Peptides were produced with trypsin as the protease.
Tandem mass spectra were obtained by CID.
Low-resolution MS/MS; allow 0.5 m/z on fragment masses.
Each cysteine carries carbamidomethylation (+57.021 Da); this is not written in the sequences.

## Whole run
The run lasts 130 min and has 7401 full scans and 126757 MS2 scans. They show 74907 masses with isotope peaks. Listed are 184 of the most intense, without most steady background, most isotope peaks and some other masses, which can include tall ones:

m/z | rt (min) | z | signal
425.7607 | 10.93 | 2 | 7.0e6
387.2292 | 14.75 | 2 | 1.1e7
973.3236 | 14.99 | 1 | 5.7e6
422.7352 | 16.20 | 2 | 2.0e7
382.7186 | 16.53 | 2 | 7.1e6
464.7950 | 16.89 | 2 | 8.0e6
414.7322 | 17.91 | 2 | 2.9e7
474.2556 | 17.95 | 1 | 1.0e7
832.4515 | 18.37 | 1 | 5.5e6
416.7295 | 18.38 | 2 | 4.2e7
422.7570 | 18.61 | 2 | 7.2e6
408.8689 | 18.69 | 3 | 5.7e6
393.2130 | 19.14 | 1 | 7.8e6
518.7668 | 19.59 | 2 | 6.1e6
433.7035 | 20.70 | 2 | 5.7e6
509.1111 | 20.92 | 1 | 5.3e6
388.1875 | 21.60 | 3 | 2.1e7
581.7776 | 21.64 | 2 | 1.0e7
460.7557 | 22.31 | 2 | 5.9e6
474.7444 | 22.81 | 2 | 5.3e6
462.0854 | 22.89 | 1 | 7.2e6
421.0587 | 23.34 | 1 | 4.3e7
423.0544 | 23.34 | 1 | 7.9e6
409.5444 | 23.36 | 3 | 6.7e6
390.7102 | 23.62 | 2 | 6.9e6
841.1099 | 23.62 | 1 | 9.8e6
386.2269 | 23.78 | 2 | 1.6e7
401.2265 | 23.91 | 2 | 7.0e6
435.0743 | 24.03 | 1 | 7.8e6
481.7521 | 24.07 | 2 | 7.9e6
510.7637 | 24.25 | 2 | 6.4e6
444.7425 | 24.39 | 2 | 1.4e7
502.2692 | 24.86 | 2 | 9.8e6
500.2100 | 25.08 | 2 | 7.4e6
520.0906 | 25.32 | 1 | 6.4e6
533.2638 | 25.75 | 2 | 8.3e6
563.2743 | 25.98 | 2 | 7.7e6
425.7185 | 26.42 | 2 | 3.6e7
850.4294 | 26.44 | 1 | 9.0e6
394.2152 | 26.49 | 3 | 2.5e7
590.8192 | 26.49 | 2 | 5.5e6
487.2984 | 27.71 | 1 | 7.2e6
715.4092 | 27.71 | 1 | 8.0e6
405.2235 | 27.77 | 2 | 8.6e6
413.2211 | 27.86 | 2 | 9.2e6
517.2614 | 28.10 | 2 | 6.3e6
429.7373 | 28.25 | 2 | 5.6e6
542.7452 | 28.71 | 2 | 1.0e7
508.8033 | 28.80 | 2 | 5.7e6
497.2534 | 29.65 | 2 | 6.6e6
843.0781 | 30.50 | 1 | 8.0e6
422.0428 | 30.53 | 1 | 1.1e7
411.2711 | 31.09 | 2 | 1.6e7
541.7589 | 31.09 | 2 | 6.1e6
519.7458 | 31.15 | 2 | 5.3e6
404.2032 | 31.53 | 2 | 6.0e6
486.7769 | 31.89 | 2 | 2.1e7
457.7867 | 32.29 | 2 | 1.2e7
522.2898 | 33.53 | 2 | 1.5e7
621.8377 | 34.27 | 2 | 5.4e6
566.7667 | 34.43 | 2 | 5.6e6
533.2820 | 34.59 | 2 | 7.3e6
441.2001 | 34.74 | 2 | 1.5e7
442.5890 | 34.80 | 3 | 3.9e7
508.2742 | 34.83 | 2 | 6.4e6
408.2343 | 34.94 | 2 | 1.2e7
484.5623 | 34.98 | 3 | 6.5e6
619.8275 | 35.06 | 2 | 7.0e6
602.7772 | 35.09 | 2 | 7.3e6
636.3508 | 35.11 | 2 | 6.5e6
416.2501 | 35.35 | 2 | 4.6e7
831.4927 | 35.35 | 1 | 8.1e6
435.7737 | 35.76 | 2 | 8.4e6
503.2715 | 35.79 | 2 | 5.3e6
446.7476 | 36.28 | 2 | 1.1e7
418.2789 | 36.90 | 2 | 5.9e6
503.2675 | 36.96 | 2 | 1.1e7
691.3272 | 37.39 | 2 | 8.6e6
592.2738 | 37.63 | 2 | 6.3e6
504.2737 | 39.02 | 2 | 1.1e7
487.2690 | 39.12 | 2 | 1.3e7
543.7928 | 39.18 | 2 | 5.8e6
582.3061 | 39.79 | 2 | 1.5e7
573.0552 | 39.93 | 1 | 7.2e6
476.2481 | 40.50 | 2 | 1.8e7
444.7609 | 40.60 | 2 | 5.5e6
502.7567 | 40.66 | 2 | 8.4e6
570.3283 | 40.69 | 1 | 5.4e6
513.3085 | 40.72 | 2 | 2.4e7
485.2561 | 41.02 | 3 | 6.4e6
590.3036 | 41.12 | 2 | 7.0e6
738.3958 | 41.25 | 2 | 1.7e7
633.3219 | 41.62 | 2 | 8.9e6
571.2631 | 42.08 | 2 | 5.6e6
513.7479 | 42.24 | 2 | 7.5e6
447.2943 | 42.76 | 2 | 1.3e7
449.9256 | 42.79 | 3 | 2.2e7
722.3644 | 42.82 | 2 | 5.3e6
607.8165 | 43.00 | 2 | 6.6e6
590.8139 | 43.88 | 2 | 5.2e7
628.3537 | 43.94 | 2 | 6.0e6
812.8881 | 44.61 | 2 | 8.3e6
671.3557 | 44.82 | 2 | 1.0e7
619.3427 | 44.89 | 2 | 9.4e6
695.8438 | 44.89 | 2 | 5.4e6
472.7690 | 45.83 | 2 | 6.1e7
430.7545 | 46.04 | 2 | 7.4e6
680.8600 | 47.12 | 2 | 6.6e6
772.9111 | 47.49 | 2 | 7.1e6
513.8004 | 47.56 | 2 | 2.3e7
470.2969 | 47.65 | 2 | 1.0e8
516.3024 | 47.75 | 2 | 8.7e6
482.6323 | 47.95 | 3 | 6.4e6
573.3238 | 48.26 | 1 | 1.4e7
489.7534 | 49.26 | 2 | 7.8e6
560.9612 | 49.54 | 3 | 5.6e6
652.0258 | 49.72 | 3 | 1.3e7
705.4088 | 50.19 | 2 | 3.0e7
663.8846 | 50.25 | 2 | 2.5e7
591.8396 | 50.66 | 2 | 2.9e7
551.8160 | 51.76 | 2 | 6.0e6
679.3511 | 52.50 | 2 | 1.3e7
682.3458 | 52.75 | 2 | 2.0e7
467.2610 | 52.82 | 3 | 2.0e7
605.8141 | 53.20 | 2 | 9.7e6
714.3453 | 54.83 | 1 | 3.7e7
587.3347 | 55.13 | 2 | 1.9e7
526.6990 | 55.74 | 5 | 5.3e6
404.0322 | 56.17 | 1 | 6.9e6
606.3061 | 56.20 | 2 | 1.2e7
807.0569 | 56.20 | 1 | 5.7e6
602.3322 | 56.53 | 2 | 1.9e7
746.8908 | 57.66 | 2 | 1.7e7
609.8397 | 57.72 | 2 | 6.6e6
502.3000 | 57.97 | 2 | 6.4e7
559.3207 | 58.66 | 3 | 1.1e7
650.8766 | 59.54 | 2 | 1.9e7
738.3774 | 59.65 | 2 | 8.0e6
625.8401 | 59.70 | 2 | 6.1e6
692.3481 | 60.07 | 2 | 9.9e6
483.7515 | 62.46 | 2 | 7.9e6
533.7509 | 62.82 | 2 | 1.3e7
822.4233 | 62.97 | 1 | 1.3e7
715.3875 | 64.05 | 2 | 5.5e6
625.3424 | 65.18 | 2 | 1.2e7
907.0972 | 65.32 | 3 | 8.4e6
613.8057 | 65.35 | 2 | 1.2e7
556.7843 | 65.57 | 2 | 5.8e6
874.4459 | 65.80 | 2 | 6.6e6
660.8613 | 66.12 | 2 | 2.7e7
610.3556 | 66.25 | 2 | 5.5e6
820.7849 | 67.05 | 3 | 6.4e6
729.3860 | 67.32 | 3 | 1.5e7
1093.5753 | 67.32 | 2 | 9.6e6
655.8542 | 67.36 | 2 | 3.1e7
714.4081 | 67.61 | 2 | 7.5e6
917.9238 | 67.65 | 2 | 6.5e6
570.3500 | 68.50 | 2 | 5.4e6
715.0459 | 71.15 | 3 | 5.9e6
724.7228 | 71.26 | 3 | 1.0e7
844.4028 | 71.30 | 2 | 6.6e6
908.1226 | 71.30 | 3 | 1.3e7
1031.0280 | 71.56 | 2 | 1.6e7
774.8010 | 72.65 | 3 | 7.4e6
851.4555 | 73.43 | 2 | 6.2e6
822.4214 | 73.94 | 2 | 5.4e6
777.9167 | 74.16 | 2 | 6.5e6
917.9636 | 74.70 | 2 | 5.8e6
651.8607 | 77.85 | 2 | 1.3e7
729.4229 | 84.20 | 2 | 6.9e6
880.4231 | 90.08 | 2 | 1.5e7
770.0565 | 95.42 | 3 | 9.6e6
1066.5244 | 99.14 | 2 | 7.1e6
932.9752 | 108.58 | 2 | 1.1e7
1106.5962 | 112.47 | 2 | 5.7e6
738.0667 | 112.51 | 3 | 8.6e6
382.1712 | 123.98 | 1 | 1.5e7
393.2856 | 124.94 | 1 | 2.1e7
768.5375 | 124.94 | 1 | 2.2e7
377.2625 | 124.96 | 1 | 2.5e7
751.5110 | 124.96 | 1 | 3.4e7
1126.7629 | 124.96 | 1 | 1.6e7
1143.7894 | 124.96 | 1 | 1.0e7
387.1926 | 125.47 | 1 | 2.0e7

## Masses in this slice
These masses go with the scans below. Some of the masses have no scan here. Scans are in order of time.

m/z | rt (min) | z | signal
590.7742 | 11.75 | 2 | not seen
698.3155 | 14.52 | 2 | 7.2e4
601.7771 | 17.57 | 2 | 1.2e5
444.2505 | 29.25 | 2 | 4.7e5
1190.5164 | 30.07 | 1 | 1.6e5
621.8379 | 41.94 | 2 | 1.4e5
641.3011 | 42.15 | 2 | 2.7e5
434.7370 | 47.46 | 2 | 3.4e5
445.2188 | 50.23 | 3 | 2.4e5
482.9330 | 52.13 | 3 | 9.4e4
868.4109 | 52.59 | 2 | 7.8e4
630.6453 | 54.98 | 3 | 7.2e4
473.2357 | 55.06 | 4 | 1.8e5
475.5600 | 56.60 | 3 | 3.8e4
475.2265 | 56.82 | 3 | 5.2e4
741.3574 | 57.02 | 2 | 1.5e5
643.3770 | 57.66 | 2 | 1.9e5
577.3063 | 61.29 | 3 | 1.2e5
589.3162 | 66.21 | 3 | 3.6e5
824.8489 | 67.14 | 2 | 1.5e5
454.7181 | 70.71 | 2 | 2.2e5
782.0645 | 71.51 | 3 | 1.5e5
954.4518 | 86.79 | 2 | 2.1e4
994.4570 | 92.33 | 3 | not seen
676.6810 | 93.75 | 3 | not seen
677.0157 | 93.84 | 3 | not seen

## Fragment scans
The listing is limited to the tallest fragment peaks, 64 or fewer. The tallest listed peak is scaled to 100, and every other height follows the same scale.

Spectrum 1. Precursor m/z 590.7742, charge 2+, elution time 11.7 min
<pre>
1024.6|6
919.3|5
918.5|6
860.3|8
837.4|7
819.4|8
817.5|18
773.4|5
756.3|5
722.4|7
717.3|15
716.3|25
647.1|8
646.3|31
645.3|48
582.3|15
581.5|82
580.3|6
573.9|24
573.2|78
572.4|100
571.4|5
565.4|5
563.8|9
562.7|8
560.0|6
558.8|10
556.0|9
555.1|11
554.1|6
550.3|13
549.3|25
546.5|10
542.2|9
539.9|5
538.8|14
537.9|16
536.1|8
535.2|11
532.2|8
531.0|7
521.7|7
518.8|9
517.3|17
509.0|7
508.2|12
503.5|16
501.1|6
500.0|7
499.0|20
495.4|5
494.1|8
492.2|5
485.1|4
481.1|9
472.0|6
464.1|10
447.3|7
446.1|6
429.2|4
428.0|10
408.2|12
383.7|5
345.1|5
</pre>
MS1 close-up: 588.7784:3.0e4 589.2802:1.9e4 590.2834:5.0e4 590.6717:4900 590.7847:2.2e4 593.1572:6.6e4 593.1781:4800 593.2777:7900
Top candidate: GSAQDSNISSSK, very strong
Ions assigned: 408.2 = y4, 518.8 = y10²⁺, 581.5 = p-H2O²⁺, 722.4 = y7, 756.3 = b8-NH3, 773.4 = b8, 819.4 = y8-H2O, 837.4 = y8, 860.3 = b9

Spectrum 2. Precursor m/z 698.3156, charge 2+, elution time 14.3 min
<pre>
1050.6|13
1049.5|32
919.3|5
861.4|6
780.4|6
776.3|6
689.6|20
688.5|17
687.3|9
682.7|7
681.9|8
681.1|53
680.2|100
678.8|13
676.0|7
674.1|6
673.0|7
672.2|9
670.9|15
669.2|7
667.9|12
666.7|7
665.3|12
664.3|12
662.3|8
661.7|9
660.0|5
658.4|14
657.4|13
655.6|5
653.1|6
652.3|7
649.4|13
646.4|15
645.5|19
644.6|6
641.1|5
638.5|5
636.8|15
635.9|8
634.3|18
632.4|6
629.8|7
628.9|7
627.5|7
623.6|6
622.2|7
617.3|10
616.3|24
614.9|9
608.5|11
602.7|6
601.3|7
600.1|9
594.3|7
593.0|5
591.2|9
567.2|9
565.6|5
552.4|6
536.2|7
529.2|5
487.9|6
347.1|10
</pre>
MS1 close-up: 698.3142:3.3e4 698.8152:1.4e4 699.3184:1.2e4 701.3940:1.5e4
Top candidate: KEEAASASSSTPGSS, very strong
Ions assigned: 347.1 = y4, 529.2 = b5, 616.3 = b6, 617.3 = b6+i, 622.2 = y7, 669.2 = b7-H2O, 687.3 = b7, 689.6 = p-H2O²⁺, 780.4 = y9, 861.4 = b9, 1049.5 = b11, 1050.6 = b11+i

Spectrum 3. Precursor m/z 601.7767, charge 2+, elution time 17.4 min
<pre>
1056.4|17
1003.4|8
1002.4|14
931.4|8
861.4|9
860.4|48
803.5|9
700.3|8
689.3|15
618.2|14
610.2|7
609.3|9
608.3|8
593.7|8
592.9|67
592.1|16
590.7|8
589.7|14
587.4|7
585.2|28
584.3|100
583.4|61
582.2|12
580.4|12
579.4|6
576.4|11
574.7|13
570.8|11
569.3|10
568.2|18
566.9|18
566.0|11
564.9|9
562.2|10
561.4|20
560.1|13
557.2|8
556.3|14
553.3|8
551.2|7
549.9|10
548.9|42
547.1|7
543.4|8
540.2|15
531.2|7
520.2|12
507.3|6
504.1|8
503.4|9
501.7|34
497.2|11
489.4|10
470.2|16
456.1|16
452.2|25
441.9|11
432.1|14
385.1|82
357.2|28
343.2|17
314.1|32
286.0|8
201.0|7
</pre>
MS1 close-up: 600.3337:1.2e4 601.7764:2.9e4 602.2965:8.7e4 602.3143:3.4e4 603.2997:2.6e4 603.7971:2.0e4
Top candidate: AEAAGNADCPVK, very strong
Ions assigned: 201.0 = b2, 343.2 = b4 or y3, 497.2 = b6-NH3, 501.7 = y10²⁺, 503.4 = y4, 568.2 = b7-NH3, 592.9 = p-H2O²⁺, 618.2 = y5, 689.3 = y6, 700.3 = b8, 803.5 = y7, 860.4 = y8, 861.4 = y8+i, 931.4 = y9, 1002.4 = y10, 1003.4 = y10+i, 1056.4 = b11

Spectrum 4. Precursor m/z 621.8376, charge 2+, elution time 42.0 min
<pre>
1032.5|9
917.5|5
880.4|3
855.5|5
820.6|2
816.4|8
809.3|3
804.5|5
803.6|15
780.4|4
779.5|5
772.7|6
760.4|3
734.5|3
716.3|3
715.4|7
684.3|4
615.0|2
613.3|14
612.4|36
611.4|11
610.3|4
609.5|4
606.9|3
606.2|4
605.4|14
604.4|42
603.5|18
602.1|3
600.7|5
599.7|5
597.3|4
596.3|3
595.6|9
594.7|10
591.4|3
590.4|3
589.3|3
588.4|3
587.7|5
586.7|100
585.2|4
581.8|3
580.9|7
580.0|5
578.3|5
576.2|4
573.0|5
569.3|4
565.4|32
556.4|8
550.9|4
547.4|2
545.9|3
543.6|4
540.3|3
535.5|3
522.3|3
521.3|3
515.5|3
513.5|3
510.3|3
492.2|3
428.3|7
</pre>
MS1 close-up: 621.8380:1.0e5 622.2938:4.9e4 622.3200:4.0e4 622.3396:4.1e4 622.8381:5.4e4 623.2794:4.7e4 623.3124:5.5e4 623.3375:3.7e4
Top candidate: LPDTTSSLVGPR, very strong
Ions assigned: 428.3 = y4, 565.4 = y11²⁺, 597.3 = b6-H2O, 611.4 = y6-NH3, 612.4 = p-H2O²⁺, 684.3 = b7-H2O, 715.4 = y7, 716.3 = y7+i, 816.4 = y8, 917.5 = y9, 1032.5 = y10

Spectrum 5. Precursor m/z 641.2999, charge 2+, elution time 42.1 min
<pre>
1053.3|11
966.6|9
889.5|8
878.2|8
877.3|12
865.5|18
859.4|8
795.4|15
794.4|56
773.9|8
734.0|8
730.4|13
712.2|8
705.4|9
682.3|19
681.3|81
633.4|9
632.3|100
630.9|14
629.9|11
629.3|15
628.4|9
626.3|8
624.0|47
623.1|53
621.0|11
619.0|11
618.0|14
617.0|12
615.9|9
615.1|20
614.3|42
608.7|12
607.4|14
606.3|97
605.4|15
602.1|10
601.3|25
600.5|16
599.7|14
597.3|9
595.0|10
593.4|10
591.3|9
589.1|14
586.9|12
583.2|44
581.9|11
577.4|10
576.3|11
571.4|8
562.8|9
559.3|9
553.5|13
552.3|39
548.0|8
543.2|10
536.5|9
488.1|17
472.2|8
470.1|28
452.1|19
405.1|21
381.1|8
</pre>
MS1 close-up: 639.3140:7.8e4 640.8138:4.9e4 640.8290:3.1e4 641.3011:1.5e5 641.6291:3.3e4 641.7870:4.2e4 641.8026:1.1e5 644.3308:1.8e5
Top candidate: EGETAIEFTER, very strong
Ions assigned: 405.1 = y3, 470.1 = b5-H2O, 488.1 = b5, 552.3 = y4, 553.5 = y4+i, 583.2 = b6-H2O, 601.3 = b6, 602.1 = b6+i, 632.3 = p-H2O²⁺, 681.3 = y5, 682.3 = y5+i, 712.2 = b7-H2O, 730.4 = b7, 794.4 = y6, 795.4 = y6+i, 859.4 = b8-H2O, 865.5 = y7, 877.3 = b8, 878.2 = b8+i

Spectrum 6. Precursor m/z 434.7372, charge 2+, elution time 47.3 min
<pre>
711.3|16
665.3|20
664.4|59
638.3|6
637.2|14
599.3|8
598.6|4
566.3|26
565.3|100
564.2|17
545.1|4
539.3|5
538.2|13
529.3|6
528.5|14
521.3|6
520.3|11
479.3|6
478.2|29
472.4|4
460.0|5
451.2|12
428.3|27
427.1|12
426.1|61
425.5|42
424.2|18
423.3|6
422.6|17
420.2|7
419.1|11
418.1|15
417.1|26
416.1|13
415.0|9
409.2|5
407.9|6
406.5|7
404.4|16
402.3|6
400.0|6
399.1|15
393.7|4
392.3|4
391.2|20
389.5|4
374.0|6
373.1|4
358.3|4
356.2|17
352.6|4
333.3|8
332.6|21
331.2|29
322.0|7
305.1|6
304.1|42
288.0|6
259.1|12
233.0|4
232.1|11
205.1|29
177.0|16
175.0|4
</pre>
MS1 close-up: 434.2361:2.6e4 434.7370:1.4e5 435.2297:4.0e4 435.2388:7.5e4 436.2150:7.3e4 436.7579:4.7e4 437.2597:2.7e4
Top candidate: GFVSFVGR, very strong
Ions assigned: 175.0 = y1, 177.0 = a2, 205.1 = b2, 232.1 = y2, 304.1 = b3, 331.2 = y3, 373.1 = b4-H2O, 391.2 = b4, 392.3 = b4+i, 426.1 = p-H2O²⁺, 478.2 = y4, 479.3 = y4+i, 520.3 = b5-H2O, 538.2 = b5, 539.3 = b5+i, 565.3 = y5, 566.3 = y5+i, 637.2 = b6, 638.3 = b6+i, 664.4 = y6, 665.3 = y6+i

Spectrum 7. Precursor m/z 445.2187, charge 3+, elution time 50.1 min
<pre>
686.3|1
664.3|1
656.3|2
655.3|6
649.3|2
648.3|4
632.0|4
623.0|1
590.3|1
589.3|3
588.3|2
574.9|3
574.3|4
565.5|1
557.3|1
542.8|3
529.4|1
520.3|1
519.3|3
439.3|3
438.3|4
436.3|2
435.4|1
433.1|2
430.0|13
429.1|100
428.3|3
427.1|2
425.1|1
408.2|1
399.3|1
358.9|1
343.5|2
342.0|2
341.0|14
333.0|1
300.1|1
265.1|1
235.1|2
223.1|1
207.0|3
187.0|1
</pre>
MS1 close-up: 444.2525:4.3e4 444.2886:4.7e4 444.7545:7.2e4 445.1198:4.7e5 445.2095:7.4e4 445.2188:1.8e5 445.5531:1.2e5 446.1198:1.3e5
Top candidate: ADKELEEWWK, strong
Ions assigned: 519.3 = y3, 520.3 = y3+i, 574.3 = y8²⁺, 632.0 = y9²⁺, 648.3 = y4, 649.3 = y4+i

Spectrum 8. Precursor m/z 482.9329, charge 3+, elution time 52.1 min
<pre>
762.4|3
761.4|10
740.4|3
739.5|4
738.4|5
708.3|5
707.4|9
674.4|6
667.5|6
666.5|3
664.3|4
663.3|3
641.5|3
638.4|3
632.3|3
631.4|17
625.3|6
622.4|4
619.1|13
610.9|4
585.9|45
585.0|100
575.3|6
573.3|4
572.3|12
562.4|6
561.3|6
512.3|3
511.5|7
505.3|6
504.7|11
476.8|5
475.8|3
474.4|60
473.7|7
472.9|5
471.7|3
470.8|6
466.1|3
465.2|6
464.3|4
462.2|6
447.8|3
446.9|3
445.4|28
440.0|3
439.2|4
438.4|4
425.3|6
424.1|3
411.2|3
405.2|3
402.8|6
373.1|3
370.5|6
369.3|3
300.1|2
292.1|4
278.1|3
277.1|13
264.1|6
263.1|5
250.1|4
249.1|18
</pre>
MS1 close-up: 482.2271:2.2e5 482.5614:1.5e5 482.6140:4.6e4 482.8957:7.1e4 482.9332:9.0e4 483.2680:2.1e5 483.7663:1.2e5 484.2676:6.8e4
Top candidate: LPLDPGNPAFLHR, strong
Ions assigned: 425.3 = y3, 445.4 = y12³⁺, 504.7 = y9²⁺, 572.3 = y4, 573.3 = y4+i, 619.1 = y11²⁺, 707.4 = b7, 708.3 = b7+i

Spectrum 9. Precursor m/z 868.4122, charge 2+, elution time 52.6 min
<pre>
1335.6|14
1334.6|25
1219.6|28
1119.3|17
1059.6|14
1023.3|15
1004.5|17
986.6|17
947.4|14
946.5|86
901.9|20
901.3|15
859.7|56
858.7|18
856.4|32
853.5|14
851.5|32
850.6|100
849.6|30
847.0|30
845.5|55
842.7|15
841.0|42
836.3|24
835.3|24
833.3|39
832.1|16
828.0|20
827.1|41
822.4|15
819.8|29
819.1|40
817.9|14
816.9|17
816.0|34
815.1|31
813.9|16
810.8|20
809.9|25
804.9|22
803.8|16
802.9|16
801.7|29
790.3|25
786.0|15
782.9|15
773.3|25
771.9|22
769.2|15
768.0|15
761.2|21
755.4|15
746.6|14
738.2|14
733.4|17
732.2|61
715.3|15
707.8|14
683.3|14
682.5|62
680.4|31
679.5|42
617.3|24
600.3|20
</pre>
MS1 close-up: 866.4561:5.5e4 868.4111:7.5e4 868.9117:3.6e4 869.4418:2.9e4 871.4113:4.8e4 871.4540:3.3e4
Top candidate: SNSLDCITLDGDQVAK, very strong
Ions assigned: 600.3 = y6-NH3, 617.3 = y6, 715.3 = y7-NH3 or y13-H2O²⁺, 732.2 = y7, 733.4 = y7+i, 768.0 = y14²⁺, 773.3 = b7-NH3, 790.3 = b7, 845.5 = y8, 859.7 = p-H2O²⁺, 946.5 = y9, 947.4 = y9+i, 1004.5 = b9, 1059.6 = y10, 1119.3 = b10, 1219.6 = y11, 1334.6 = y12, 1335.6 = y12+i

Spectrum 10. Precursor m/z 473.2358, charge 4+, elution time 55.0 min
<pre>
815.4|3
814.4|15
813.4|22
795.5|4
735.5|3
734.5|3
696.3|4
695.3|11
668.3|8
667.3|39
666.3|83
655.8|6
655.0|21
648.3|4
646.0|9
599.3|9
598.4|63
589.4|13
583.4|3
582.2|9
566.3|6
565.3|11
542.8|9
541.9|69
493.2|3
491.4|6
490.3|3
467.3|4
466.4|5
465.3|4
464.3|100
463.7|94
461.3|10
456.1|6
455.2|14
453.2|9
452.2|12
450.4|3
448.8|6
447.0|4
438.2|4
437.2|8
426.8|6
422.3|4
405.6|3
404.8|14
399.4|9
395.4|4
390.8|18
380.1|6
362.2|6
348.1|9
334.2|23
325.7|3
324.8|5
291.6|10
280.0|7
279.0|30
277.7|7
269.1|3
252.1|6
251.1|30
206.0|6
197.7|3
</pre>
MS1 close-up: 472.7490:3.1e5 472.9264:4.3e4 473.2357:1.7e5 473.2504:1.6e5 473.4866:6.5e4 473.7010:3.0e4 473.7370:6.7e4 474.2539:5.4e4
Top candidate: GAHGVCILTEWDEFKK, very strong
Ions assigned: 291.6 = b6²⁺, 348.1 = b7²⁺, 399.4 = y9³⁺, 404.8 = b8²⁺, 455.2 = b9²⁺, 541.9 = y8²⁺, 582.2 = b6, 583.4 = b6+i, 589.4 = y9-H2O²⁺, 598.4 = y9²⁺, 646.0 = y10-H2O²⁺, 648.3 = y5-H2O, 655.0 = y10²⁺, 666.3 = y5, 667.3 = y5+i, 695.3 = b7, 696.3 = b7+i

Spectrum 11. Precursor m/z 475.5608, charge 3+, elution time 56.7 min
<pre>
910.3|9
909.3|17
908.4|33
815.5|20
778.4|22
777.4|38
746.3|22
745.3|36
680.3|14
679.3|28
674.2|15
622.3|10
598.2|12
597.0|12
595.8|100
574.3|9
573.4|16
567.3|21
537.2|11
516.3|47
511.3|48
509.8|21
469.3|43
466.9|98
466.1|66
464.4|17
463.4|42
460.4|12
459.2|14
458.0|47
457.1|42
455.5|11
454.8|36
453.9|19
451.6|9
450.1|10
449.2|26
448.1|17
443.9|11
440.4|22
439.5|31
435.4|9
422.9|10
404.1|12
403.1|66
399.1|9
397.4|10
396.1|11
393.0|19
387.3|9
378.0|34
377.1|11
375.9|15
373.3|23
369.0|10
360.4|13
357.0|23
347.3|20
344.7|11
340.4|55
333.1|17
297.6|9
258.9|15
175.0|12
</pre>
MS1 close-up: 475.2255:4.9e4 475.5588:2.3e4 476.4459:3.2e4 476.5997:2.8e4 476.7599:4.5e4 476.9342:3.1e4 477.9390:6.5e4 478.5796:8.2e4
Top candidate: YAFEYAYLNNR isolated at M+1, very strong
Ions assigned: 175.0 = y1, 258.9 = y4²⁺, 340.4 = y5²⁺, 373.3 = b6²⁺, 375.9 = y6²⁺, 403.1 = y3, 404.1 = y3+i, 454.8 = b7²⁺, 457.1 = y7²⁺, 469.3 = p-H2O³⁺, 511.3 = b4 or b8²⁺, 516.3 = y4, 595.8 = y9²⁺, 674.2 = b5, 679.3 = y5, 680.3 = y5+i, 745.3 = b6, 746.3 = b6+i, 908.4 = b7, 909.3 = b7+i

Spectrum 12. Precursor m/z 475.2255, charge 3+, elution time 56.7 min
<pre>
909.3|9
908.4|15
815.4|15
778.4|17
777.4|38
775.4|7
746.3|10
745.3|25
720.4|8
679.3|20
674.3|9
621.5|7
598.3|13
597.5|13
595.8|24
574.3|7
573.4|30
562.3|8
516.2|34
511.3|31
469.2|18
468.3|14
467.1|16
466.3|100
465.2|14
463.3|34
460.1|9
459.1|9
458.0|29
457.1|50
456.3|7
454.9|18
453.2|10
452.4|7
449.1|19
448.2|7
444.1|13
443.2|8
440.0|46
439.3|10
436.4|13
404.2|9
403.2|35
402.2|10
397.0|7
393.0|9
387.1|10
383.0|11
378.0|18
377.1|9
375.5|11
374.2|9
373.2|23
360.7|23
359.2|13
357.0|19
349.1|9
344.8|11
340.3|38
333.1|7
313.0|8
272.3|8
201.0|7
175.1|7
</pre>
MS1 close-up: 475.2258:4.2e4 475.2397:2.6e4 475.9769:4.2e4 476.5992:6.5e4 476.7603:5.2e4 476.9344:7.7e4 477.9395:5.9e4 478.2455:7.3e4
Top candidate: YAFEYAYLNNR, very strong
Ions assigned: 175.1 = y1, 340.3 = y5²⁺, 373.2 = b6²⁺, 403.2 = y3, 404.2 = y3+i, 448.2 = y7-H2O²⁺, 454.9 = b7²⁺, 457.1 = y7²⁺, 511.3 = b8²⁺ or b4, 516.2 = y4, 674.3 = b5, 679.3 = y5, 745.3 = b6, 746.3 = b6+i, 908.4 = b7, 909.3 = b7+i

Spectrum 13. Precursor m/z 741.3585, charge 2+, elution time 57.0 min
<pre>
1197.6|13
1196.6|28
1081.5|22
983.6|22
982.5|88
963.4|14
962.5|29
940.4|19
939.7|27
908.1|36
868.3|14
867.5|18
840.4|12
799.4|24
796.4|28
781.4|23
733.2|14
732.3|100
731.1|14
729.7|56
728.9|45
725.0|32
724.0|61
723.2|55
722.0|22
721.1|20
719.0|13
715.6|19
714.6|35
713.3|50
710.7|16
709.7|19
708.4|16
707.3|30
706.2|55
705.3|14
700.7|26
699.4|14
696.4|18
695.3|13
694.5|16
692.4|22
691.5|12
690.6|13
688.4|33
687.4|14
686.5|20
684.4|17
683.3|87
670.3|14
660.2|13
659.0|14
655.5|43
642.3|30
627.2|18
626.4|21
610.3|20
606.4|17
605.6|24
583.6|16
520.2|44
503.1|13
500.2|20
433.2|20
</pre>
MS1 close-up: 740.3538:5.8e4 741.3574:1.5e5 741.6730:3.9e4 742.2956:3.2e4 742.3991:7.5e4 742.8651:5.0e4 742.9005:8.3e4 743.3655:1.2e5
Top candidate: TALDVDALYSEER, very strong
Ions assigned: 433.2 = y3, 500.2 = b5, 520.2 = y4, 655.5 = y11²⁺, 683.3 = y5, 684.4 = y5+i, 686.5 = b7, 732.3 = p-H2O²⁺, 781.4 = b8-H2O, 796.4 = y6, 799.4 = b8, 867.5 = y7, 962.5 = b9, 963.4 = b9+i, 982.5 = y8, 983.6 = y8+i, 1081.5 = y9, 1196.6 = y10, 1197.6 = y10+i

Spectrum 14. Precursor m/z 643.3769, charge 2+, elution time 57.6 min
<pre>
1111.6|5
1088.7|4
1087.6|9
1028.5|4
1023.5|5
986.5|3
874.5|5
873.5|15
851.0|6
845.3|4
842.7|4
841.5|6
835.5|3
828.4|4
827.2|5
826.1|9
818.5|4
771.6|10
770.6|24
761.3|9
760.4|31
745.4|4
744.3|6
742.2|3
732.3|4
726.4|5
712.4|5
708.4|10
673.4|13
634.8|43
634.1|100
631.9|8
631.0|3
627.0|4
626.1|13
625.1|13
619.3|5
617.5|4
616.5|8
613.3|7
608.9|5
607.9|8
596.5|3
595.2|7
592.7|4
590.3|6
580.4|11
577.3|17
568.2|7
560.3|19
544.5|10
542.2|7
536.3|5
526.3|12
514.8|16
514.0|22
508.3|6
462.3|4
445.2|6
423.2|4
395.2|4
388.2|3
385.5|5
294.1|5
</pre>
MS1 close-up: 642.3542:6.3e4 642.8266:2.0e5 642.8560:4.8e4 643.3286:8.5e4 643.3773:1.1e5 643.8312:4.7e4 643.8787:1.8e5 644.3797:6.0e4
Top candidate: VVTILSIDGGGVR, very strong
Ions assigned: 388.2 = y4, 395.2 = b4-H2O, 445.2 = y5, 508.3 = b5-H2O, 526.3 = b5, 542.2 = y6-H2O, 544.5 = y11²⁺, 560.3 = y6, 613.3 = b6, 634.1 = p-H2O²⁺, 673.4 = y7, 708.4 = b7-H2O, 726.4 = b7, 760.4 = y8, 761.3 = y8+i, 841.5 = b8, 873.5 = y9, 874.5 = y9+i, 986.5 = y10, 1087.6 = y11, 1088.7 = y11+i, 1111.6 = b12

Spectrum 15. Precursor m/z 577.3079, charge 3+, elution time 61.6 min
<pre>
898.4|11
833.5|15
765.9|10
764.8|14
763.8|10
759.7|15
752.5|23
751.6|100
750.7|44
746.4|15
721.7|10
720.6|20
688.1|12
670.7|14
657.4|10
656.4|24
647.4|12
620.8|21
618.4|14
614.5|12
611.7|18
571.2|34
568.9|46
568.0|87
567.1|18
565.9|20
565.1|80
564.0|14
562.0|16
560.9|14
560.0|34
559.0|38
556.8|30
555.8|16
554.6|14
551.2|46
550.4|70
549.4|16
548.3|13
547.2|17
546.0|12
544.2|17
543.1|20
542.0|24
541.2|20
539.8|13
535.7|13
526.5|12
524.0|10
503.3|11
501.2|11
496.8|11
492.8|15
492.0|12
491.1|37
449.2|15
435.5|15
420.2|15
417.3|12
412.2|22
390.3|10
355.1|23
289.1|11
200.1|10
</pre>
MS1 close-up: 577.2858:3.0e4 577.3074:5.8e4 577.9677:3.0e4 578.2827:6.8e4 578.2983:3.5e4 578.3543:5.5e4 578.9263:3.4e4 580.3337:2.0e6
Top candidate: TVDHILAFSQDIVSGK, very strong
Ions assigned: 390.3 = y4, 417.3 = y8²⁺, 449.2 = b8²⁺, 491.1 = y9²⁺, 492.8 = b9²⁺, 503.3 = y5, 526.5 = y10²⁺, 556.8 = b10²⁺, 614.5 = b11²⁺, 618.4 = y6, 720.6 = b13²⁺, 746.4 = y7, 763.8 = b14²⁺, 833.5 = y8

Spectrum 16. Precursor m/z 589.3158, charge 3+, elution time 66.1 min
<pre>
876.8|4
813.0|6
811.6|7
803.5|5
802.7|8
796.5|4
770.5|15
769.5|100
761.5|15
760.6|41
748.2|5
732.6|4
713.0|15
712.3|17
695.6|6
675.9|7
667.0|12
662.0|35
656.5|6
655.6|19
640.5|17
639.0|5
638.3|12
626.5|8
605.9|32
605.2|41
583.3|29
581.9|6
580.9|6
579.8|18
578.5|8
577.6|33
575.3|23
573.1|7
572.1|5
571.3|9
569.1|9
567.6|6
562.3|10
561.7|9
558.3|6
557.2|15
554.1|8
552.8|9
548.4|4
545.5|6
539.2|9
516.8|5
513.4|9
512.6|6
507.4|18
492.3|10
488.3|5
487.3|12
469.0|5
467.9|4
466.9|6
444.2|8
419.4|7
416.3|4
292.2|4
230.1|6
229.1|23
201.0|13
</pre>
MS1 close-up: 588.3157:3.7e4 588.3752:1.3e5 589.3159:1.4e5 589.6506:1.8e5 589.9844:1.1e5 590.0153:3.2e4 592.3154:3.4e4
Top candidate: DLNTLSWVHNVALQR, very strong
Ions assigned: 201.0 = a2, 229.1 = b2, 419.4 = y7²⁺, 444.2 = b4, 469.0 = y8²⁺, 487.3 = y4, 488.3 = y4+i, 513.4 = y13³⁺, 539.2 = b5-H2O, 557.2 = b5, 558.3 = b5+i, 561.7 = y9²⁺, 583.3 = p-H2O³⁺, 605.2 = y10²⁺, 640.5 = b11²⁺, 662.0 = y11²⁺, 667.0 = b12-H2O²⁺, 675.9 = b12²⁺, 712.3 = y12²⁺, 732.6 = b13²⁺, 760.6 = y13-H2O²⁺, 769.5 = y13²⁺, 796.5 = b14²⁺

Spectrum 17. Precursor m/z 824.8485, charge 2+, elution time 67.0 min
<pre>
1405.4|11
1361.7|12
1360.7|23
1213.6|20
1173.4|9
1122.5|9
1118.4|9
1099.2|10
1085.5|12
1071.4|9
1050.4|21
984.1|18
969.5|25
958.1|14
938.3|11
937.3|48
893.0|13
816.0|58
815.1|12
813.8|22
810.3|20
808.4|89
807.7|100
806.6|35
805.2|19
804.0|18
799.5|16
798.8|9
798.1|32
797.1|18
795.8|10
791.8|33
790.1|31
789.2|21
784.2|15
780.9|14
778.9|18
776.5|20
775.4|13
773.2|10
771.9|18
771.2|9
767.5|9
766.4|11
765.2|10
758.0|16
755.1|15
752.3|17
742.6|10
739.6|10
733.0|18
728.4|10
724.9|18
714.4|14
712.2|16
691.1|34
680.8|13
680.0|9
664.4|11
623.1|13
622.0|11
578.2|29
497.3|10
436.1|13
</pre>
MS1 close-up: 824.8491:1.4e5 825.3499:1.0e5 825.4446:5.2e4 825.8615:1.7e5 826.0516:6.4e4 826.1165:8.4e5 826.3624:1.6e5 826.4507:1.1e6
Top candidate: CQFYLDMLNECR, very strong
Ions assigned: 436.1 = b3, 578.2 = y4, 680.8 = y10²⁺, 691.1 = y5, 712.2 = b5, 810.3 = b6-NH3, 816.0 = p-H2O²⁺, 937.3 = y7, 938.3 = y7+i, 1050.4 = y8, 1071.4 = b8, 1213.6 = y9, 1360.7 = y10, 1361.7 = y10+i

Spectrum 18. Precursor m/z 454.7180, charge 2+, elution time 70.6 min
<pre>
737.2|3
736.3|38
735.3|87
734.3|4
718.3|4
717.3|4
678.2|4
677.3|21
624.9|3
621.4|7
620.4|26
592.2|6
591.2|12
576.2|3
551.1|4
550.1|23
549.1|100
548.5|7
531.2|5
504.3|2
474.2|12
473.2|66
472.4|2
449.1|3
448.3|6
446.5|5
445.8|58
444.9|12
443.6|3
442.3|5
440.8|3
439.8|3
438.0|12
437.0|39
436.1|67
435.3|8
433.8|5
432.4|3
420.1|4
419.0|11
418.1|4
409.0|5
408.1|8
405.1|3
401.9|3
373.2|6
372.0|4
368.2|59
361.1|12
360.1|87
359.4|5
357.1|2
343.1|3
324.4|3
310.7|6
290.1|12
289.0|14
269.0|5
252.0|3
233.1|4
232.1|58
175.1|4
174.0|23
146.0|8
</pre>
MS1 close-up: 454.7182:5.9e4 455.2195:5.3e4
Top candidate: [Acetyl]-MDFLQGR, very strong
Ions assigned: 146.0 = a1, 174.0 = b1, 232.1 = y2, 289.0 = b2, 343.1 = y3-NH3, 360.1 = y3, 361.1 = y3+i, 368.2 = y6²⁺, 408.1 = a3, 418.1 = b3-H2O, 419.0 = b3-NH3, 420.1 = b3-NH3+i, 436.1 = b3, 445.8 = p-H2O²⁺, 473.2 = y4, 474.2 = y4+i, 531.2 = b4-H2O, 549.1 = b4, 550.1 = b4+i, 620.4 = y5, 621.4 = y5+i, 677.3 = b5, 678.2 = b5+i, 734.3 = b6, 735.3 = y6, 736.3 = y6+i

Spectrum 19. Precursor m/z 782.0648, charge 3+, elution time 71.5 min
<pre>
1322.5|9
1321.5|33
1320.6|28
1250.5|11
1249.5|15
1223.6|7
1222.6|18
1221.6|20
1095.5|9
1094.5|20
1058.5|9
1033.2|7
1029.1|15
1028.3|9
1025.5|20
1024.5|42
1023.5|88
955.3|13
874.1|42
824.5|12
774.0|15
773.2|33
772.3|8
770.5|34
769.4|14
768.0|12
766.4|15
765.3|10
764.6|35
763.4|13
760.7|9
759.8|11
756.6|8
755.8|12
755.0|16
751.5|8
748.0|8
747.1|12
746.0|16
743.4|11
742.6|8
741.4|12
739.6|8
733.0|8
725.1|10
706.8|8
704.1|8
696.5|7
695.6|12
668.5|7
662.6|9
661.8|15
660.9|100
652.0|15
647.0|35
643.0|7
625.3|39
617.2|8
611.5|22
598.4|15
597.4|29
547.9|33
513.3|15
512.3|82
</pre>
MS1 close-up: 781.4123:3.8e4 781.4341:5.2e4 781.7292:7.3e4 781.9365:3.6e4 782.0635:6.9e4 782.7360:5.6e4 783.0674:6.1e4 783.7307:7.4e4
Top candidate: GEVTGHWYGYVAPDDVPVLLR isolated at M+1, strong
Ions assigned: 512.3 = y9²⁺, 547.9 = y10²⁺, 597.4 = y5, 598.4 = y5+i, 625.3 = b11²⁺, 660.9 = b12²⁺, 824.5 = b15²⁺, 874.1 = b16²⁺, 1023.5 = y9, 1024.5 = y9+i, 1094.5 = y10, 1095.5 = y10+i, 1249.5 = b11, 1250.5 = b11+i, 1320.6 = b12

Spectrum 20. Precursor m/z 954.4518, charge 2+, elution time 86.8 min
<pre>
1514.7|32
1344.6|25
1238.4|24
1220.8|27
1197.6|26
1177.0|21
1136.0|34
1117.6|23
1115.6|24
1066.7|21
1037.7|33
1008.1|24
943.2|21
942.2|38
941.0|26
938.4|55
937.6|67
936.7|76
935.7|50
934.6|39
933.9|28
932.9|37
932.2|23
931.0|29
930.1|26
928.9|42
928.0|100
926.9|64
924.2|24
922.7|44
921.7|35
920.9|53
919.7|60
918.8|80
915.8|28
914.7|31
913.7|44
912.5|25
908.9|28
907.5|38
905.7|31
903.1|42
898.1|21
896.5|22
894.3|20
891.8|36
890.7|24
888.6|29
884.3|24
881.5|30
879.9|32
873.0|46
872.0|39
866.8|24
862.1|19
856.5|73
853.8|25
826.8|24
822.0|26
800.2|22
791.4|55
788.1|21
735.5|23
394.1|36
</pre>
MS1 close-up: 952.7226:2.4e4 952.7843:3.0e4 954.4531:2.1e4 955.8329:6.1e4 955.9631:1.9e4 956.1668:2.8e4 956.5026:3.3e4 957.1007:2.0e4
Top candidate: ALYDTFCVFGNILSCK, very strong
Ions assigned: 394.1 = y3, 791.4 = y7, 918.8 = y15²⁺, 1037.7 = y9, 1117.6 = b9, 1197.6 = y10, 1344.6 = y11, 1514.7 = b13

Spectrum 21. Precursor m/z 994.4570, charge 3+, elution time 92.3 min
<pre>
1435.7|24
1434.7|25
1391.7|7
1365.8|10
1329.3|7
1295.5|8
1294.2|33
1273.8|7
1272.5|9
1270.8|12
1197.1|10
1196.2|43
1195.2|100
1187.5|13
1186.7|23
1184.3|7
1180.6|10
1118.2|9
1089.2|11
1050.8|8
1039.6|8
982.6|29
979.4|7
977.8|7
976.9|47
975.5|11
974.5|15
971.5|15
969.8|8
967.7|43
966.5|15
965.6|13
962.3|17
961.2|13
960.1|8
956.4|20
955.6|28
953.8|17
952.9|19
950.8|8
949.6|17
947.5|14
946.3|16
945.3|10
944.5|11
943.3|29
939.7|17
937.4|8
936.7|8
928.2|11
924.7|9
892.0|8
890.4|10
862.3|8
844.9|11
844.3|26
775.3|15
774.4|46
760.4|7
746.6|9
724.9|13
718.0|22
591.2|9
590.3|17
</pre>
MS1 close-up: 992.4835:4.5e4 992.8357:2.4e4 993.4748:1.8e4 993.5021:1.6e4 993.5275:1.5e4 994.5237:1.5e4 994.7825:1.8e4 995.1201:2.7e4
Top candidate: no confident match

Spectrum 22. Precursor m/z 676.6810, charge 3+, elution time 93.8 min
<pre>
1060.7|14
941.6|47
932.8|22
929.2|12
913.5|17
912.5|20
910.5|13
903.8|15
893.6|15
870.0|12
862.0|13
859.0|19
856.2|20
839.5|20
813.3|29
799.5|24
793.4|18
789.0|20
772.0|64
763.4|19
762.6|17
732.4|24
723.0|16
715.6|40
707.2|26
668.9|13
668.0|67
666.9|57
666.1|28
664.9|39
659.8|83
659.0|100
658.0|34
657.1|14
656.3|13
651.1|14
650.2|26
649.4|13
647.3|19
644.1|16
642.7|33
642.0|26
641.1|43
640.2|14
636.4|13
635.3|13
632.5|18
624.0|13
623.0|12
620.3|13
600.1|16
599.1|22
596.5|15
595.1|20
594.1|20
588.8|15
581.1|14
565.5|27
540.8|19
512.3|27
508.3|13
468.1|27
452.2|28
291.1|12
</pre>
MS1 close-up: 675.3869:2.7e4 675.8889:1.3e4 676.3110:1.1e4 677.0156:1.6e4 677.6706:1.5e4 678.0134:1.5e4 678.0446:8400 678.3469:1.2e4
Top candidate: EIGWIYGSVTEDILTGFK, weak; or ELGWIYGSVTEDILTGFK, very weak
Ions assigned under the best match: 452.2 = y4, 512.3 = y9²⁺, 565.5 = y5, 599.1 = b5, 666.9 = b12-H2O²⁺, 715.6 = y13²⁺, 732.4 = b13²⁺, 772.0 = y14²⁺, 789.0 = b14²⁺, 793.4 = y7, 839.5 = b15²⁺, 893.6 = y16²⁺, 941.6 = b17²⁺

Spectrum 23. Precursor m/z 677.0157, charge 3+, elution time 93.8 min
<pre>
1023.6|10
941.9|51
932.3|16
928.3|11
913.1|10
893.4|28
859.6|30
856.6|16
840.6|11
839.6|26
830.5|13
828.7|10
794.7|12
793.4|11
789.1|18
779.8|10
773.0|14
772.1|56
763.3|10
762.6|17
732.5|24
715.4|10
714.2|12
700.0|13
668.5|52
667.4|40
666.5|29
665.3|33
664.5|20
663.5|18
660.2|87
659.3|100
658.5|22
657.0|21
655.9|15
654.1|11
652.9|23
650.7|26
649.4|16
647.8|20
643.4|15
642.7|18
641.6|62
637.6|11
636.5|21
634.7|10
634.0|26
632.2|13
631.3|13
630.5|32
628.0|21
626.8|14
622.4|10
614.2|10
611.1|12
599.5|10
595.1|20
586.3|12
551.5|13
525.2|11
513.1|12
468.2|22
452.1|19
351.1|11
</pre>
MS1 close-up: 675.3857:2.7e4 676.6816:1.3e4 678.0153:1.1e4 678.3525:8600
Top candidate: EIGWIYGSVTEDILTGFK isolated at M+1, strong
Ions assigned: 351.1 = y3, 452.1 = y4, 468.2 = b4-H2O, 599.5 = b5, 634.0 = y12²⁺, 732.5 = b13²⁺, 772.1 = y14²⁺, 789.1 = b14²⁺, 793.4 = y7, 839.6 = b15²⁺, 893.4 = y16²⁺, 941.9 = b17²⁺, 1023.6 = y9

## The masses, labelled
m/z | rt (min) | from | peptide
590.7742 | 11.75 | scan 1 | GSAQDSNISSSK
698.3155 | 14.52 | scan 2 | KEEAASASSSTPGSS
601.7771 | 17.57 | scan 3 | AEAAGNADCPVK
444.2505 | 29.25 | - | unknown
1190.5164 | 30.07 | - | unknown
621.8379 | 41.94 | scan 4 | LPDTTSSLVGPR
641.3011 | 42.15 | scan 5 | EGETAIEFTER
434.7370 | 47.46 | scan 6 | GFVSFVGR
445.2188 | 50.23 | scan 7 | ADKELEEWWK
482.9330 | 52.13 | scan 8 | LPLDPGNPAFLHR
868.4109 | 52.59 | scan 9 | SNSLDCITLDGDQVAK
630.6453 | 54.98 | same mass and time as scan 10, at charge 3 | GAHGVCILTEWDEFKK
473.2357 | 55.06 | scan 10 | GAHGVCILTEWDEFKK
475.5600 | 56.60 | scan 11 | YAFEYAYLNNR isolated at M+1
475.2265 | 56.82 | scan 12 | YAFEYAYLNNR
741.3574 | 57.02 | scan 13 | TALDVDALYSEER
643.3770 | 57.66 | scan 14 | VVTILSIDGGGVR
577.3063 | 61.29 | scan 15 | TVDHILAFSQDIVSGK
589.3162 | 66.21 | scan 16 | DLNTLSWVHNVALQR
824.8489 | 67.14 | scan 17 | CQFYLDMLNECR
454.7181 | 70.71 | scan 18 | [Acetyl]-MDFLQGR
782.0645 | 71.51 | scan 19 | GEVTGHWYGYVAPDDVPVLLR isolated at M+1
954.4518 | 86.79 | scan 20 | ALYDTFCVFGNILSCK
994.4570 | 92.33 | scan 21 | unknown
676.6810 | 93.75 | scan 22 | EIGWIYGSVTEDILTGFK (I or L uncertain)
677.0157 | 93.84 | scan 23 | EIGWIYGSVTEDILTGFK isolated at M+1